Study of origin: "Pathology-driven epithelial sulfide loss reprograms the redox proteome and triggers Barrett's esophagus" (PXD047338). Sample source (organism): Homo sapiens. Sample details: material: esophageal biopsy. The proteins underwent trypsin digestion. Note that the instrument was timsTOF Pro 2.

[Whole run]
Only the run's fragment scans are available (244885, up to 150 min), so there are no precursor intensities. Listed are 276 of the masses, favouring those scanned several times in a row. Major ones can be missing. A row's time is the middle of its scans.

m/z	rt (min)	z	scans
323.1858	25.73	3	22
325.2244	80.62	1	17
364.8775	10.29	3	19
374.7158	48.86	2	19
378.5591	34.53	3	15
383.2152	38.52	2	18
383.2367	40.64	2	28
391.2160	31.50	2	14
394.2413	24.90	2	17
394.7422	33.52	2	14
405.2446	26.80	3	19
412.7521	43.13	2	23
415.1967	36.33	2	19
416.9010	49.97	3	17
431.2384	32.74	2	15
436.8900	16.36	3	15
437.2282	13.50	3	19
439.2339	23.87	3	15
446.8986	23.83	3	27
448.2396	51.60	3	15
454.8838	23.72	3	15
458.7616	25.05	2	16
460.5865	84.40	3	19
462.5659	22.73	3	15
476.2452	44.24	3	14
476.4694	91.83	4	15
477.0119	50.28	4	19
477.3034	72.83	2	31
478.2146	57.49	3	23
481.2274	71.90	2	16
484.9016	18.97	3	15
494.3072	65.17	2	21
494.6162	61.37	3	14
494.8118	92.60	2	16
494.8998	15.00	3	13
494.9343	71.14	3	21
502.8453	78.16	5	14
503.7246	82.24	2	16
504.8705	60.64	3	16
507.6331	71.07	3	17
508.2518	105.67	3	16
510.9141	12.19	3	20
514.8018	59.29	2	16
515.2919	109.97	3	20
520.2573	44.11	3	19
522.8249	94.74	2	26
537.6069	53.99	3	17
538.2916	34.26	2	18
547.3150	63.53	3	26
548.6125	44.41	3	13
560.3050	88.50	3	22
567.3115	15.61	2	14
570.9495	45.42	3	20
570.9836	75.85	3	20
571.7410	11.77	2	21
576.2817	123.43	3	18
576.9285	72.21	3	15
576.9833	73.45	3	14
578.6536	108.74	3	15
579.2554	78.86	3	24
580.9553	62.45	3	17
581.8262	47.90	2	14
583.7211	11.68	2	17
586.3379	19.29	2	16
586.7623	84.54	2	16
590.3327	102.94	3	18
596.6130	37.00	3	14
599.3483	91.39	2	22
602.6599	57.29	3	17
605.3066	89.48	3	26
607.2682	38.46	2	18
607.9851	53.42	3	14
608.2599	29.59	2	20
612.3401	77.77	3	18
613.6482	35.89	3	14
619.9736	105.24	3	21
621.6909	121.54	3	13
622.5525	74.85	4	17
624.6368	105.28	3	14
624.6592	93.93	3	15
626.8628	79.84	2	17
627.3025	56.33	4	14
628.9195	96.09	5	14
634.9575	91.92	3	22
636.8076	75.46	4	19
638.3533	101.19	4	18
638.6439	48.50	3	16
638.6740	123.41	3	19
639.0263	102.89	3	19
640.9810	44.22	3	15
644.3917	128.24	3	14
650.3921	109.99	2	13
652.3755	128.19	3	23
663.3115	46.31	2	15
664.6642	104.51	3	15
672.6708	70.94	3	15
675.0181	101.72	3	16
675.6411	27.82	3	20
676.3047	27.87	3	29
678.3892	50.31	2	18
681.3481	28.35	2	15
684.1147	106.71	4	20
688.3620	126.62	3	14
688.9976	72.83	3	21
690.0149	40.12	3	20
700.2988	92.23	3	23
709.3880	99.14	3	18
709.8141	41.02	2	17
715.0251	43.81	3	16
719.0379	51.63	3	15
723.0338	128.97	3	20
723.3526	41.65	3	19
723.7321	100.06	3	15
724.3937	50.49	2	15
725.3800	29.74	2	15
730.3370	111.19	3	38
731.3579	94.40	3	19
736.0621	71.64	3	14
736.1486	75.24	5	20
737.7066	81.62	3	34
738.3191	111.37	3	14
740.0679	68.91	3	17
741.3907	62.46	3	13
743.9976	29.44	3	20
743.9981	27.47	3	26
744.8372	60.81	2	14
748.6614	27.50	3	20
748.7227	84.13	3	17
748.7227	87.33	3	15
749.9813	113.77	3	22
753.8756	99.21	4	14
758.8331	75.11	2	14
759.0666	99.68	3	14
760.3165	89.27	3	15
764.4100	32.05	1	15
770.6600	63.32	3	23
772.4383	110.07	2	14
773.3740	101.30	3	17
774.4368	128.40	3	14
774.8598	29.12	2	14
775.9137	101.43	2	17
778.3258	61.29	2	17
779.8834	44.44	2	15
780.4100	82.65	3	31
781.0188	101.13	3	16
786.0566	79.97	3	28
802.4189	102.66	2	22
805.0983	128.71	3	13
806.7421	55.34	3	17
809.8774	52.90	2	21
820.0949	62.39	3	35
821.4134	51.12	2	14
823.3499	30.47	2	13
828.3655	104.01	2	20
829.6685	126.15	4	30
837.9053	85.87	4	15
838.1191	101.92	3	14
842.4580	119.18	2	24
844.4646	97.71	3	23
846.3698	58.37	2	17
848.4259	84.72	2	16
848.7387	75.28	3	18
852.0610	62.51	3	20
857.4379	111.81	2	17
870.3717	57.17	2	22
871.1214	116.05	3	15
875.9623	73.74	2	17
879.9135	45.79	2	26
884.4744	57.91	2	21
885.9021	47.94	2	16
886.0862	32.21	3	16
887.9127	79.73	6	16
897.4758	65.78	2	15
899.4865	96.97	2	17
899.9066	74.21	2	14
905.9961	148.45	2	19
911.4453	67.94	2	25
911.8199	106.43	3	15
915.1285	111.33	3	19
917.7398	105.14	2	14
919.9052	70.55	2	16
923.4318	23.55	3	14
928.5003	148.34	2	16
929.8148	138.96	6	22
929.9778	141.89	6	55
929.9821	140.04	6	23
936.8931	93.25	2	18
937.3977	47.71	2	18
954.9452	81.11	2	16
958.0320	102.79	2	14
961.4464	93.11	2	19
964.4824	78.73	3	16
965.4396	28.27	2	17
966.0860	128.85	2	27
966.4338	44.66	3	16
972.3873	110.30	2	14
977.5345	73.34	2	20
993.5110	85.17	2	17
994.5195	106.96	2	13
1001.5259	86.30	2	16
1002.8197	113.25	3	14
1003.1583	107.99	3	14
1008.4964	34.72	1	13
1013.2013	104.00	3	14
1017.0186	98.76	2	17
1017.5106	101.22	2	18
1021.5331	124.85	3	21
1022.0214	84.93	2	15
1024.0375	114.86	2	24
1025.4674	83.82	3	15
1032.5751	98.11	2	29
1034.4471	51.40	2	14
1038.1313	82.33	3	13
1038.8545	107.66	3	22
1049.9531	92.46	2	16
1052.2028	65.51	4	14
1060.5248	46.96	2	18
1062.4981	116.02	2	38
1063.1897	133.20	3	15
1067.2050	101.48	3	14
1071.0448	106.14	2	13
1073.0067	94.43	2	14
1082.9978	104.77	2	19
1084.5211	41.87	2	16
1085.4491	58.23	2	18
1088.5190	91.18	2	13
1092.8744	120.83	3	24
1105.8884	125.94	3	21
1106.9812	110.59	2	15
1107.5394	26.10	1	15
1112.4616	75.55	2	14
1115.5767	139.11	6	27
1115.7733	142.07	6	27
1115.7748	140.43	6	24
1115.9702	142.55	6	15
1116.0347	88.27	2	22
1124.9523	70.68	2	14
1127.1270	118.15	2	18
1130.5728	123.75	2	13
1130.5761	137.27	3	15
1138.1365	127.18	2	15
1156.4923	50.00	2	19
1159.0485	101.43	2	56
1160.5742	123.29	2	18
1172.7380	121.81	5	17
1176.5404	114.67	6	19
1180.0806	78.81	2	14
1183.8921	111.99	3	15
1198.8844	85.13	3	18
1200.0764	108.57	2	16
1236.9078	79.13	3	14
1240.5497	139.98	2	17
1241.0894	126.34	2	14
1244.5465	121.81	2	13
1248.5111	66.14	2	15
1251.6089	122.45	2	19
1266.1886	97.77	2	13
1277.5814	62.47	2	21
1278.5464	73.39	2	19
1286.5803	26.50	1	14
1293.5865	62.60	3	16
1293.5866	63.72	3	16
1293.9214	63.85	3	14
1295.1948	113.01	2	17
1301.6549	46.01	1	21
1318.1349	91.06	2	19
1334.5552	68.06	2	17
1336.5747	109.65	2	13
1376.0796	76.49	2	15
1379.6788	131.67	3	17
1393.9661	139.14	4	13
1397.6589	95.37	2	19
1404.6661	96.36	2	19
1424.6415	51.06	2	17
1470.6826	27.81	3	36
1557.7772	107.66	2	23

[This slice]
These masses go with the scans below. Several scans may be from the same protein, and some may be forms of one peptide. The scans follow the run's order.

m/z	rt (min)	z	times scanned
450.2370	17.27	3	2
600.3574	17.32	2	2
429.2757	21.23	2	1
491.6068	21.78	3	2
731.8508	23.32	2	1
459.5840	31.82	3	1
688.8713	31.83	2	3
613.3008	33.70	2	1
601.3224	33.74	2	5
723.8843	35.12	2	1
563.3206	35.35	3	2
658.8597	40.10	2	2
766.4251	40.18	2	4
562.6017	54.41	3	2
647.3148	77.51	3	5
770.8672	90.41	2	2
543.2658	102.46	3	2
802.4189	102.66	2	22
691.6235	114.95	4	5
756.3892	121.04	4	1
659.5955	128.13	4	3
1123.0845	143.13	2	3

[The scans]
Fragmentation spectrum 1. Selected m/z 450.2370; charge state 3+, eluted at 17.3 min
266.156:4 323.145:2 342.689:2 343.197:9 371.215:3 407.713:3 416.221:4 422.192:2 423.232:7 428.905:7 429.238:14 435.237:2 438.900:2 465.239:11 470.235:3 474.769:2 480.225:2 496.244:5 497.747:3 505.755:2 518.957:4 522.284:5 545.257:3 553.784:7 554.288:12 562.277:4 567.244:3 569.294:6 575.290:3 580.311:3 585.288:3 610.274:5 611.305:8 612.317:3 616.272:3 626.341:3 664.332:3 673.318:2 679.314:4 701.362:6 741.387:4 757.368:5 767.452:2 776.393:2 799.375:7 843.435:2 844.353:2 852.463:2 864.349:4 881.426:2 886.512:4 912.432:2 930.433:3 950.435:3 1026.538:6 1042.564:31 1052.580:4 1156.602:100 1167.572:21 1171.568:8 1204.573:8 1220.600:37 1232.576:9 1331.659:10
Candidate sequences:
1. KNLIDRETGM(ox)R (85%)
What each peak is:
428.905,precursor-64^3
435.237,b7^2
480.225,y4
553.784,y9^2
852.463,b7-17
1042.564,y9-64
1156.602,y10-64
1220.600,y10

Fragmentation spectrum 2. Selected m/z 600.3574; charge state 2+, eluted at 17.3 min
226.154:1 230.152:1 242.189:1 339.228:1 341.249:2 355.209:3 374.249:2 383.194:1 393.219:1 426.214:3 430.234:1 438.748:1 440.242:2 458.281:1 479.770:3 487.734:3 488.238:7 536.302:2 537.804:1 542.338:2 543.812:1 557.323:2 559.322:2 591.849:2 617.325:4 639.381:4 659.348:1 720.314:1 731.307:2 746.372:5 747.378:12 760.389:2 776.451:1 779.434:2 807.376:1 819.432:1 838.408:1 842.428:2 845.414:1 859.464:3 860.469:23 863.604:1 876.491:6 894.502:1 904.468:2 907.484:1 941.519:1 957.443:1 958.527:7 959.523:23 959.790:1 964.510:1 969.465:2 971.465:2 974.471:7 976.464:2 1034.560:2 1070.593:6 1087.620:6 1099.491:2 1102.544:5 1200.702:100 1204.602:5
Candidate sequences:
1. IKVLEQDKAR (90%)
What each peak is:
242.189,b2
341.249,b3
374.249,y3
430.234,y7^2
479.770,y8^2
543.812,y9^2
591.849,precursor-17^2
617.325,y5
746.372,y6
842.428,y7-17
859.464,y7
941.519,y8-17
958.527,y8

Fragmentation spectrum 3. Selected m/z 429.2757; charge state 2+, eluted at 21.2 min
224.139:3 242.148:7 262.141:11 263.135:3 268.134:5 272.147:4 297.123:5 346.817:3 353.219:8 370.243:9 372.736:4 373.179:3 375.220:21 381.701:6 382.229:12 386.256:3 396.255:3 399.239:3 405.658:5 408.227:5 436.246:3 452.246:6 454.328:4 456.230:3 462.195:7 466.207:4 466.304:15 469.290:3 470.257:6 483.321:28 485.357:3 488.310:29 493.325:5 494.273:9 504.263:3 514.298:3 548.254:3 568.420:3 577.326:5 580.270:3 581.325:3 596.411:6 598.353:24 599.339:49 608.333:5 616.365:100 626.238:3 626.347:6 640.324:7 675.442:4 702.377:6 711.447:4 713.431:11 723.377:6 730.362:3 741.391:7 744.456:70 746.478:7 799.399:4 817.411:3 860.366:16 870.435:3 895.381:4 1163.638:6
Candidate sequences:
1. LKQLIDK (99%)
What each peak is:
242.148,int. QL
262.141,y2
353.219,b3-17
370.243,b3
372.736,y6^2
375.220,y3
466.304,b4-17
470.257,int. QLID
483.321,b4
488.310,y4
568.420,a5
596.411,b5
598.353,y5-18
599.339,y5-17
616.365,y5
711.447,b6
744.456,y6

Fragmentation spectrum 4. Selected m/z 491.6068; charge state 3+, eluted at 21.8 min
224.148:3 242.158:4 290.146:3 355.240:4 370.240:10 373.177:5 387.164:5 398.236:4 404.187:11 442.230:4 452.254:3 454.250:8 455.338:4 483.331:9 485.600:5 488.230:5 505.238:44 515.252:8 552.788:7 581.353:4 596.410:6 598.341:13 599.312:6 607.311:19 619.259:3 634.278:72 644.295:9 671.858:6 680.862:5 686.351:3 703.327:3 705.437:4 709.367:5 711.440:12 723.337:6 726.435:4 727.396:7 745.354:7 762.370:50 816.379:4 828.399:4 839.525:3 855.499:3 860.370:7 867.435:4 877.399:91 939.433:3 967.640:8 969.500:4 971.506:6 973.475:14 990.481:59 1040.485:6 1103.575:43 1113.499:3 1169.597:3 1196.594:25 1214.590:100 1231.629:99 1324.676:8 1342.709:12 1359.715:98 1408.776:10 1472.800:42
Compared with scan 3, the neutral mass is about 615.26 Da heavier. Shared peaks include that scan's b3, b4, b5 and b6. Moved by the same mass: that scan's y2 to 877.399 (y7 here), y3 to 990.481 (y8 here), y4 to 1103.575 (y9 here), y5 to 1231.629 (y10 here), y6 to 1359.715 (y11 here).
Candidate sequences:
1. LKQLIDKETNDR (99%)
What each peak is:
290.146,y2
370.240,b3
373.177,y6-17^2
387.164,y3-17
404.187,y3
483.331,b4
485.600,precursor-18^3
505.238,y4
596.410,b5
607.311,y10-18^2
634.278,y5
671.858,y11-17^2
711.440,b6
745.354,y6-17
762.370,y6
839.525,b7
860.370,y7-17
877.399,y7
973.475,y8-17
990.481,y8
1103.575,y9
1214.590,y10-17
1231.629,y10
1342.709,y11-17
1359.715,y11
1472.800,precursor

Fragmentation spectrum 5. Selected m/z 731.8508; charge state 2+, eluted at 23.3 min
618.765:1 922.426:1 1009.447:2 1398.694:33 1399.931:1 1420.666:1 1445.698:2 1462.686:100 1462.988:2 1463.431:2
Candidate sequences:
1. (pyro)-QVTQM(ox)RTEESVR (60%)
What each peak is:
1462.686,precursor

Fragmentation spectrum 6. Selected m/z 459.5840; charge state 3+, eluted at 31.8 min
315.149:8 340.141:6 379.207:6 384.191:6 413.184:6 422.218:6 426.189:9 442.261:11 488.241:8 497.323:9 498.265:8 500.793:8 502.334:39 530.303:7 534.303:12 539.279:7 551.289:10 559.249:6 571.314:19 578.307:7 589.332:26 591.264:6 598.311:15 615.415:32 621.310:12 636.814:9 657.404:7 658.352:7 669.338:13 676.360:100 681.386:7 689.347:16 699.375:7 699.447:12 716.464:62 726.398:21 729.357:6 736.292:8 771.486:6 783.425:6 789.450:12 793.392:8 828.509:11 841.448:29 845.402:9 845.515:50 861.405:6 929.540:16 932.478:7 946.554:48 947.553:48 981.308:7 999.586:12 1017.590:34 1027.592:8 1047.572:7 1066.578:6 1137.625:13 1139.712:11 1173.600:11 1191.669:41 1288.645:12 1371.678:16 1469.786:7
Candidate sequences:
1. ANSSATETINKLK (99%)
What each peak is:
502.334,y4
615.415,y5
716.464,y6
845.515,y7
946.554,y8
947.553,y8 13C
999.586,y9-18
1017.590,y9

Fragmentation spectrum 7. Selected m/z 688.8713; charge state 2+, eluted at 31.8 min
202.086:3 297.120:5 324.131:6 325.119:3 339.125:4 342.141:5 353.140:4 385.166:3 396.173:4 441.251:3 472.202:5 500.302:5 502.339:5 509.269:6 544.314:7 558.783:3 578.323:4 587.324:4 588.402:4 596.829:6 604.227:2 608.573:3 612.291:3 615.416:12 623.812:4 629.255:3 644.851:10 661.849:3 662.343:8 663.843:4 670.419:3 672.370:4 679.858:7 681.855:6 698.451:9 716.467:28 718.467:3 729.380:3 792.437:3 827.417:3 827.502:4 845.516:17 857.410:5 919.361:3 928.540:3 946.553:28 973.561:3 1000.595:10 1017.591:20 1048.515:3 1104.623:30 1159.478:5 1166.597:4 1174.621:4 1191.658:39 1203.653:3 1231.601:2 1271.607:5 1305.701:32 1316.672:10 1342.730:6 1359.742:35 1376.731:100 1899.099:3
The same neutral mass as scan 6, at another charge and at about the same time. The peaks in common include scan 6's y4, y5, y6, y7, y8 and y9.
Candidate sequences:
1. ANSSATETINKLK (99%)
What each peak is:
342.141,b4-18
500.302,y9-18^2
502.339,y4
544.314,y10-17^2
587.324,y11-18^2
615.416,y5
644.851,y12-17^2
679.858,precursor-18^2
698.451,y6-18
716.467,y6
827.502,y7-18
845.516,y7
857.410,b9-18
928.540,y8-18
946.553,y8
1017.591,y9
1104.623,y10
1174.621,y11-17
1191.658,y11
1305.701,y12
1376.731,precursor

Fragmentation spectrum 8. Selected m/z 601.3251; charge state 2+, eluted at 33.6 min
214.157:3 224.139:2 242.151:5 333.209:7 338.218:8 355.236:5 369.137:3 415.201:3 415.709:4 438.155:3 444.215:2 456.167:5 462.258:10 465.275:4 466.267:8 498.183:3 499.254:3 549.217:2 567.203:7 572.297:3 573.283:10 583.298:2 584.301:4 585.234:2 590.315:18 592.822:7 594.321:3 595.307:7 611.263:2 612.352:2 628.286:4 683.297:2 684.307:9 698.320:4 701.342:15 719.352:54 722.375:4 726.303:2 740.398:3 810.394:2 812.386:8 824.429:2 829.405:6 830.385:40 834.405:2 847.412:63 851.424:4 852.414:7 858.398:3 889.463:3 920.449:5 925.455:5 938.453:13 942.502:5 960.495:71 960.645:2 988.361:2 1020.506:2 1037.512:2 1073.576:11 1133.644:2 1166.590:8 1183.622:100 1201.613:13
Candidate sequences:
1. QLLQEQESVK (99%)
What each peak is:
214.157,a2
224.139,b2-18
242.151,b2
333.209,y3
355.236,b3
415.201,y7-18^2
462.258,y4
465.275,b4-18
466.267,b4-17
499.254,int. LQEQ
572.297,y5-18
573.283,y5-17
590.315,y5
592.822,precursor-17^2
594.321,b5-18
595.307,b5-17
701.342,y6-18
719.352,y6
722.375,b6-18
740.398,b6
829.405,y7-18
830.385,y7-17
847.412,y7
851.424,b7-18
852.414,b7-17
938.453,b8-18
942.502,y8-18
960.495,y8
1037.512,b9-18
1073.576,y9

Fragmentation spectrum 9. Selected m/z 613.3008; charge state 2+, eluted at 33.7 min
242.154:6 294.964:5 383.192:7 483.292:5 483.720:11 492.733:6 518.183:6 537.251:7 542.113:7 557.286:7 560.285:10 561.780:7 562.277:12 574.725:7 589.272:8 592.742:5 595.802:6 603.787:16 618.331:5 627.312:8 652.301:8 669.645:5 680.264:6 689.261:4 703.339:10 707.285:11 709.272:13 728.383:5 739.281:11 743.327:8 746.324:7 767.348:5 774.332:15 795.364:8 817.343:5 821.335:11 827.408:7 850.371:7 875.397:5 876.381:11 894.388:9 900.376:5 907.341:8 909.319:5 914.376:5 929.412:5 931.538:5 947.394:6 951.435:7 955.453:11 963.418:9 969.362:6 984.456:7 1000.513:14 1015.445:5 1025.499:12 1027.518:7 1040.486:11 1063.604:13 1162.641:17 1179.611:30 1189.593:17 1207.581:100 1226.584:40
Candidate sequences: unidentified

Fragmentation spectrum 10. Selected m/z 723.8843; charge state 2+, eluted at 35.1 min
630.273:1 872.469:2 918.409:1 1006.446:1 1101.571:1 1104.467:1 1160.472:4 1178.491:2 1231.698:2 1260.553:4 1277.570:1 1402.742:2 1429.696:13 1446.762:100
Candidate sequences:
1. NTLTQTTENLRR (60%)
What each peak is:
872.469,y7-17
1101.571,y9-17
1231.698,y10
1446.762,precursor

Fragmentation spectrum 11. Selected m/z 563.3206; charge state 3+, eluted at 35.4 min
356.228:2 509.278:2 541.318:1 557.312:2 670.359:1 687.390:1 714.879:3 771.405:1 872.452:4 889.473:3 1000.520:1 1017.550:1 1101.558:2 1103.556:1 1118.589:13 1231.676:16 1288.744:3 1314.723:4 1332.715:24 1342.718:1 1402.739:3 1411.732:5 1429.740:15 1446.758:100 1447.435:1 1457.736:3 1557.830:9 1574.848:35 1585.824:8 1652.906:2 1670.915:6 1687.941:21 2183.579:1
Candidate sequences:
1. LKNTLTQTTENLRR (99%)
What each peak is:
356.228,b3
509.278,y8^2
541.318,y4-17
557.312,precursor-18^3
670.359,y5-17
687.390,y5
714.879,y12-18^2
771.405,y6-17
872.452,y7-17
889.473,y7
1000.520,y8-17
1017.550,y8
1101.558,y9-17
1118.589,y9
1231.676,y10
1314.723,y11-18
1332.715,y11
1429.740,y12-17
1446.758,y12
1557.830,y13-17
1574.848,y13
1687.941,precursor

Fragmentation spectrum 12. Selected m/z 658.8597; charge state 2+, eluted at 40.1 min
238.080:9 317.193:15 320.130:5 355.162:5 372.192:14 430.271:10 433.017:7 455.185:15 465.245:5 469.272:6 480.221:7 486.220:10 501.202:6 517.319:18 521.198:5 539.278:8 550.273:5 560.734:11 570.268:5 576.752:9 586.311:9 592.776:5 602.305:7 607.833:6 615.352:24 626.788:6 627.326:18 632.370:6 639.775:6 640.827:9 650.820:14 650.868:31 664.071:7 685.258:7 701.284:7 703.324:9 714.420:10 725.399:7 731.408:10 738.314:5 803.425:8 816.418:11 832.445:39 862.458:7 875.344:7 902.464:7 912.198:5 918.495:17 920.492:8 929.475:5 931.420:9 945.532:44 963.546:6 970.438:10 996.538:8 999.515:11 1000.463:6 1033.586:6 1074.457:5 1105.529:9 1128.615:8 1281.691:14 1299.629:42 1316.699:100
Candidate sequences:
1. NEKLTVDSAIAR (90%)
What each peak is:
355.162,b3-17
372.192,b3
430.271,y4
517.319,y5
586.311,b5
731.408,y7
832.445,y8
945.532,y9

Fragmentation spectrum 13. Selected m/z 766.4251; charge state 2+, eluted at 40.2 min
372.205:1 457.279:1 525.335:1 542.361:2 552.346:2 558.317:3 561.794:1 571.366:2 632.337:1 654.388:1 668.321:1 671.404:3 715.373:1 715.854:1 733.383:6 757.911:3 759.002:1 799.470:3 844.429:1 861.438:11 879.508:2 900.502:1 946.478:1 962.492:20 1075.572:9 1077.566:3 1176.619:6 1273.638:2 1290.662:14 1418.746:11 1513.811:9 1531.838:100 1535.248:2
Compared with scan 11, this peptide measures about 156.10 Da lighter. Moved by the same mass: scan 11's y7 to 733.383 (y6 here), y8 to 861.438 (y7 here), y9 to 962.492 (y8 here), y10 to 1075.572 (y9 here), y11 to 1176.619 (y10 here).
Candidate sequences:
1. LKNTLTQTTENLR (99%)
What each peak is:
457.279,b4
552.346,b5-18
632.337,y5
654.388,b6-17
671.404,b6
715.373,y6-18
733.383,y6
757.911,precursor-17^2
799.470,b7
844.429,y7-17
861.438,y7
900.502,b8
962.492,y8
1075.572,y9
1176.619,y10
1273.638,y11-17
1290.662,y11
1418.746,y12
1531.838,precursor

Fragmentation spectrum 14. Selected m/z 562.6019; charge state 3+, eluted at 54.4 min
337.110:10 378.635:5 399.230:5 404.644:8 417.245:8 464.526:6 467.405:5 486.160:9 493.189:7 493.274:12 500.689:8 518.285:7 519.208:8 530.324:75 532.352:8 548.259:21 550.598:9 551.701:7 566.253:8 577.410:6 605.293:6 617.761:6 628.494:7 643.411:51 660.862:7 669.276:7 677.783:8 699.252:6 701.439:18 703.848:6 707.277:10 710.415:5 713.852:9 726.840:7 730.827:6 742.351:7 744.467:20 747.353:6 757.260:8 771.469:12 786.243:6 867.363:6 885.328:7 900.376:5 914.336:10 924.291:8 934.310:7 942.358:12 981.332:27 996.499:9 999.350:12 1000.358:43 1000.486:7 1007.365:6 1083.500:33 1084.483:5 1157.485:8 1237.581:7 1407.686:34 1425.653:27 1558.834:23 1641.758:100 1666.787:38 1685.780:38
Candidate sequences:
1. SEADSDKNATILELR with an aluminium ion in place of three protons (+23.958 Da) (unlocalised) (40%)
What each peak is:
399.230,y3-18
417.245,y3
530.324,y4
643.411,y5
726.840,y13-17^2
744.467,y6
747.353,b14-18^2
757.260,b7
1685.780,precursor

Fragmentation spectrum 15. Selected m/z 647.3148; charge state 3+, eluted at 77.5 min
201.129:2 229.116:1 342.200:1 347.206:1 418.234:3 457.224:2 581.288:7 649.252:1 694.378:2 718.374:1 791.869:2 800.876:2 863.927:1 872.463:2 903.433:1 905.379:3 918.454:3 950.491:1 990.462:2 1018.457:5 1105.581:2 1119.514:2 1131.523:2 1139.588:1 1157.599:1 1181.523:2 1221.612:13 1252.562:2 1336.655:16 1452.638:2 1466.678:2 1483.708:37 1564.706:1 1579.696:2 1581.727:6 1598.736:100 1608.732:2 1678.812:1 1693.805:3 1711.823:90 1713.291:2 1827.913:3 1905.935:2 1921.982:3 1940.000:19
Candidate sequences:
1. DLIDFDDRQQIYAAEK (99%)
What each peak is:
229.116,b2
342.200,b3
418.234,y4
457.224,b4
581.288,y5
694.378,y6
950.491,y8
990.462,b8
1221.612,y10
1336.655,y11
1466.678,y12-17
1483.708,y12
1581.727,y13-17
1598.736,y13
1693.805,y14-18
1711.823,y14

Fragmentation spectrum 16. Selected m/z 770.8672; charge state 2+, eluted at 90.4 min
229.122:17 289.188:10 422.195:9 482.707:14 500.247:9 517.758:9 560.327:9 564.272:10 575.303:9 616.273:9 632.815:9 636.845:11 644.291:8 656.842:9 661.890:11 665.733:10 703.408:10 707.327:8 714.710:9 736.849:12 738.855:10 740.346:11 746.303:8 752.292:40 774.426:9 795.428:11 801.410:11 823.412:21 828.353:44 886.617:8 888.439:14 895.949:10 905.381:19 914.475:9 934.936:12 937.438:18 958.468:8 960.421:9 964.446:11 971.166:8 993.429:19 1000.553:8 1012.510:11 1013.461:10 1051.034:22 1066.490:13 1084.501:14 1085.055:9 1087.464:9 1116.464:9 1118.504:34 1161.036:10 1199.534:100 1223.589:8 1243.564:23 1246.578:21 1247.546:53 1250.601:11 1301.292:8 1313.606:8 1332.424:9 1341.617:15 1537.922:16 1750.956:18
Compared with scan 15, this peptide measures about 399.20 Da lighter. Recurring here: that scan's b2. Shifted by that mass: scan 15's y11 to 937.438 (y7 here), y12 to 1084.501 (y8 here), y13 to 1199.534 (y9 here).
Candidate sequences:
1. DLIDFDDRQQIY (99%)
What each peak is:
229.122,b2
937.438,y7
1066.490,y8-18
1084.501,y8
1118.504,b9
1199.534,y9
1246.578,b10
1341.617,b11-18

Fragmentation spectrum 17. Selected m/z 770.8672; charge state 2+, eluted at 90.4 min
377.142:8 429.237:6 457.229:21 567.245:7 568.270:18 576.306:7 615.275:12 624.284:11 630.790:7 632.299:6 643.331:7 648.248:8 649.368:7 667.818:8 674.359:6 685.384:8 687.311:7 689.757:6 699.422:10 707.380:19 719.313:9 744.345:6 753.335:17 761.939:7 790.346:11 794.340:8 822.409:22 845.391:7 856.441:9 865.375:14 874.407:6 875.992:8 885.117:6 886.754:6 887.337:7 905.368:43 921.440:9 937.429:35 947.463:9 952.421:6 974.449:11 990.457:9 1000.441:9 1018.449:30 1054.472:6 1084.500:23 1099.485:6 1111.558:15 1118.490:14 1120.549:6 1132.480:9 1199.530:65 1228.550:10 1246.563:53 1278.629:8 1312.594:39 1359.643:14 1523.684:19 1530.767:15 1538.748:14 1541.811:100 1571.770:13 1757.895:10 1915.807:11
Same precursor as scan 16 and at about the same time. Shared peaks include that scan's b9, b10, y7, y8 and y9.
Candidate sequences:
1. DLIDFDDRQQIY (99%)
What each peak is:
457.229,b4
615.275,b10-17^2
707.380,y5
719.313,b6
822.409,y6
937.429,y7
990.457,b8
1084.500,y8
1118.490,b9
1199.530,y9
1228.550,b10-18
1246.563,b10
1312.594,y10
1359.643,b11

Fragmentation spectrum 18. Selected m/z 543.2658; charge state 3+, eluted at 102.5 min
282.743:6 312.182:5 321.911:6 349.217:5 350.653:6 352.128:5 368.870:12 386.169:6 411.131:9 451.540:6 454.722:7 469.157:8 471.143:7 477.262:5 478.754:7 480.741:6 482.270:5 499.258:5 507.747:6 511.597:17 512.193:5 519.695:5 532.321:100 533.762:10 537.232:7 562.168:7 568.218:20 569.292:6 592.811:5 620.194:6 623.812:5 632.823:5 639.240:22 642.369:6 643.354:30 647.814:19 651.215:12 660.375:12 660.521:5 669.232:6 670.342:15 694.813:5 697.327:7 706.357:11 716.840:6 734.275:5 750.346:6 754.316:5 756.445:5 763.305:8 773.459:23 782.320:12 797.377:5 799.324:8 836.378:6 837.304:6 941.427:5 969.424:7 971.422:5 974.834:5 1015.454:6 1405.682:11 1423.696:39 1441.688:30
Candidate sequences:
1. SVEEVASEIQPFLR and an aluminium ion in place of three protons (+23.958 Da), position not fixed by the fragments (40%)
What each peak is:
469.157,b4
532.321,y4
568.218,b5
643.354,y5-17
660.375,y5
756.445,y6-17
773.459,y6
837.304,b8-18
1423.696,y12-18
1441.688,y12

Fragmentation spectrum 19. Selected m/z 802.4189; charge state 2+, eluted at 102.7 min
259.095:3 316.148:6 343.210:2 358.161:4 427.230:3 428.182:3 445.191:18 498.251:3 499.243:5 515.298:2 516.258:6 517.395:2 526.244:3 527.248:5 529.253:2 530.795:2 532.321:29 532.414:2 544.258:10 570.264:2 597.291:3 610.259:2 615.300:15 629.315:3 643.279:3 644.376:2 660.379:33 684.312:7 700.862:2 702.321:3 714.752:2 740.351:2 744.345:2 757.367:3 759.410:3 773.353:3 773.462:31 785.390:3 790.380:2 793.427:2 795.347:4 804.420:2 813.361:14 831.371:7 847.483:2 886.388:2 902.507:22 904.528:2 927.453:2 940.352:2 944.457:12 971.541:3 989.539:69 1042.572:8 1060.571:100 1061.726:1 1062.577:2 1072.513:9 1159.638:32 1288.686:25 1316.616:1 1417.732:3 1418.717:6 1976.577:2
Candidate sequences:
1. SVEEVASEIQPFLR (99%)
What each peak is:
316.148,b3
358.161,int. VEE
445.191,b4
515.298,y4-17
526.244,b5-18
530.795,y9^2
532.321,y4
544.258,b5
597.291,b6-18
615.300,b6
660.379,y5
684.312,b7-18
700.862,y12-17^2
702.321,b7
773.462,y6
813.361,b8-18
831.371,b8
902.507,y7
944.457,b9
989.539,y8
1042.572,y9-18
1060.571,y9
1072.513,b10
1159.638,y10
1288.686,y11
1316.616,b12
1417.732,y12

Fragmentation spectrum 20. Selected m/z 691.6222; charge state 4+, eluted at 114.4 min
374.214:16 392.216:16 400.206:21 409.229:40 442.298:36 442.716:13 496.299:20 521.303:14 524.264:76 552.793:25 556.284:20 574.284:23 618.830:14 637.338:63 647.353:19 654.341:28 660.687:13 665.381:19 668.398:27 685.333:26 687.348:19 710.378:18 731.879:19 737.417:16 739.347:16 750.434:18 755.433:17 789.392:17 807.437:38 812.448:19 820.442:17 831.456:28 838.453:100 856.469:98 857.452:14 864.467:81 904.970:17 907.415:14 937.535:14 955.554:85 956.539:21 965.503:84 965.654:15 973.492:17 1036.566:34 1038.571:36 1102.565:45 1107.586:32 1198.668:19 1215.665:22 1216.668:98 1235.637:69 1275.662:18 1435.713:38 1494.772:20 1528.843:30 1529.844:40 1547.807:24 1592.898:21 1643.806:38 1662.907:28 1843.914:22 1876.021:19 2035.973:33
Candidate sequences:
1. KLISPESTVM(ox)LLEAQAATGGIIDPHR (99%)
What each peak is:
409.229,y3
442.298,b4
524.264,y4
637.338,y5
668.398,b6
737.417,b7-18
750.434,y6
755.433,b7
807.437,y7
820.442,b15-17^2
831.456,y16^2
838.453,b8-18
856.469,b8
864.467,y8
904.970,y17^2
937.535,b9-18
955.554,b9
965.503,y9
1036.566,y10
1102.565,b10
1107.586,y11
1215.665,b11
1235.637,y12
1435.713,y14
1528.843,b14
1529.844,b14 13C

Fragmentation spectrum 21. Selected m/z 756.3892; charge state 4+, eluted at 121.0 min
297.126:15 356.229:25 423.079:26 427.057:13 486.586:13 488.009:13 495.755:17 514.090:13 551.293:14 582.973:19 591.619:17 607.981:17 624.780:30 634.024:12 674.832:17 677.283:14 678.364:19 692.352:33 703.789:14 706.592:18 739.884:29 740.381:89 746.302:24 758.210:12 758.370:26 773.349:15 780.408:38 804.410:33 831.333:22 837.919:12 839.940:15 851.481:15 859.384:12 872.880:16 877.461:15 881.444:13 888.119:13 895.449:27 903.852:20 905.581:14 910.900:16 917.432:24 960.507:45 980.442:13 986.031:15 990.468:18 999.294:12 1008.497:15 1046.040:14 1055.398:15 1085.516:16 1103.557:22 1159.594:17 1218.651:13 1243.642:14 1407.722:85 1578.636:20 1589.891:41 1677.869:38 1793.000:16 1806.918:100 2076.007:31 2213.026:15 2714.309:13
Candidate sequences:
1. LISPESTVM(diox)LLEAQAATGGIIDPHRNEK (35%)
What each peak is:
495.755,y8-18^2
677.283,int. PESTVM(diox)
678.364,y19^3
739.884,y14^2
780.408,y6
895.449,y7
960.507,y18^2
990.468,b9
1103.557,b10
1407.722,y13
1677.869,y16
1806.918,y17

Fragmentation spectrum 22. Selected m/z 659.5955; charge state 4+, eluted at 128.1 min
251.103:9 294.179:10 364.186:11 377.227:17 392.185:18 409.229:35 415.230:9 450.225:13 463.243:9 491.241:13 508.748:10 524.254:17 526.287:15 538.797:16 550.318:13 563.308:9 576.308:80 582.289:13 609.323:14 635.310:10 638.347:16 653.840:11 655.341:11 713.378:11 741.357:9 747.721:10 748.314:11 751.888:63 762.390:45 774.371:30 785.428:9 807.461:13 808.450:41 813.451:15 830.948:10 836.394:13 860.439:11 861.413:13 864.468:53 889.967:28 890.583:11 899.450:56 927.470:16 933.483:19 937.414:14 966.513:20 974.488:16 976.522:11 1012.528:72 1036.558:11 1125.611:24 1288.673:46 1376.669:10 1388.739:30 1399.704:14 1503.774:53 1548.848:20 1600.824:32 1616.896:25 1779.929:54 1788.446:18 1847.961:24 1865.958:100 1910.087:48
Relative to scan 20, the neutral mass is about 128.11 Da lighter. Recurring here: that scan's y3, y4, y8 and y10.
Candidate sequences:
1. LISPESTVM(ox)LLEAQAATGGIIDPHR (90%)
What each peak is:
409.229,y3
524.254,y4
609.323,b6-18
653.840,y13^2
655.341,precursor-17^4
807.461,y7
864.468,y8
974.488,b9
1036.558,y10
1288.673,y13-18
Probable second peptide in the scan: LSYLDVYLIHWPQGFK/3 at m/z 660.35, with y2 294.179, b3 364.186, y6 762.390, y7 899.450, y15 1865.958

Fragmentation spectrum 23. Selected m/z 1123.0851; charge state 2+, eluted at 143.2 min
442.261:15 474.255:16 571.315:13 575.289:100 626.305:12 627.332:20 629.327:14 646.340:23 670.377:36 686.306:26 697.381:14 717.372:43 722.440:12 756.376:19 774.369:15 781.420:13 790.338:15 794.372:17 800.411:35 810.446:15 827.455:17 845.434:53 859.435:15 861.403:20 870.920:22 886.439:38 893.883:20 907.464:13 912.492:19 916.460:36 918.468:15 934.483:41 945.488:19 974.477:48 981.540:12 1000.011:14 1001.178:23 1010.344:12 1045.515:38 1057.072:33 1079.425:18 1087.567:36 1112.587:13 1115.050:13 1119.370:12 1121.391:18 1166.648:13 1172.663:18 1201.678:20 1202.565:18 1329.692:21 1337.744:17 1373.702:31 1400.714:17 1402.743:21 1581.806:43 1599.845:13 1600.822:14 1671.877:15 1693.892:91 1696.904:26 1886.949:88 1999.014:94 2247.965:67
Candidate sequences:
1. LISPESTVM(ox)LLEAQAATGGIID (99%)
What each peak is:
474.255,y5
627.332,b6
646.340,y7
717.372,y8
827.455,b8
845.434,y9
916.460,y10
974.477,b9
1045.515,y11
1087.567,b10
1329.692,b12
1400.714,b13
1581.806,b15-18
1599.845,b15
1600.822,y16-18
1999.014,b20

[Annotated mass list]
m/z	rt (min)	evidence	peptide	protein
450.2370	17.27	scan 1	KNLIDRETGM(ox)R	DSP
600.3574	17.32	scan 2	IKVLEQDKAR	DSP
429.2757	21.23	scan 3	LKQLIDK	DSP
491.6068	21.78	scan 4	LKQLIDKETNDR	DSP
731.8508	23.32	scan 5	(pyro)-QVTQM(ox)RTEESVR (uncertain)	DSP, if the peptide is right
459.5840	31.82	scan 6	ANSSATETINKLK	DSP
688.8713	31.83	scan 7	ANSSATETINKLK	DSP
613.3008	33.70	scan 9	not assigned	-
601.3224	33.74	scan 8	QLLQEQESVK	DSP
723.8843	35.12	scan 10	NTLTQTTENLRR (uncertain)	DSP, if the peptide is right
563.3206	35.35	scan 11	LKNTLTQTTENLRR	DSP
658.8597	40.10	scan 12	NEKLTVDSAIAR	DSP
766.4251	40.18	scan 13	LKNTLTQTTENLR	DSP
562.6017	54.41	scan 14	SEADSDKNATILELR with an aluminium ion in place of three protons (+23.958 Da); the site is not settled (only a guess)	DSP, if the peptide is right
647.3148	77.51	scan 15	DLIDFDDRQQIYAAEK	DSP
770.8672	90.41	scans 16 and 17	DLIDFDDRQQIY	DSP
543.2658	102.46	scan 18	SVEEVASEIQPFLR plus an aluminium ion in place of three protons (+23.958 Da), site not determined (only a guess)	DSP, if the peptide is right
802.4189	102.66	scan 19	SVEEVASEIQPFLR	DSP
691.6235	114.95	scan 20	KLISPESTVM(ox)LLEAQAATGGIIDPHR	DSP
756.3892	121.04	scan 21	LISPESTVM(diox)LLEAQAATGGIIDPHRNEK (only a guess)	DSP, if the peptide is right
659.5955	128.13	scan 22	LISPESTVM(ox)LLEAQAATGGIIDPHR	DSP
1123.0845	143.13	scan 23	LISPESTVM(ox)LLEAQAATGGIID	DSP

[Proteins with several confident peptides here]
- Scans 1, 2, 3, 4, 6, 7, 8, 11, 12, 13, 15, 16, 17, 19, 20, 22 and 23: 15 peptides of Desmoplakin (DSP, P15924). These scans cover residues 1412-1425, 1486-1497, 1517-1529, 1667-1676, 1819-1828, 2000-2013, 2038-2091 and 2113-2123 of its 2871 residues. Scans 5, 10, 14, 18 and 21 may belong here too.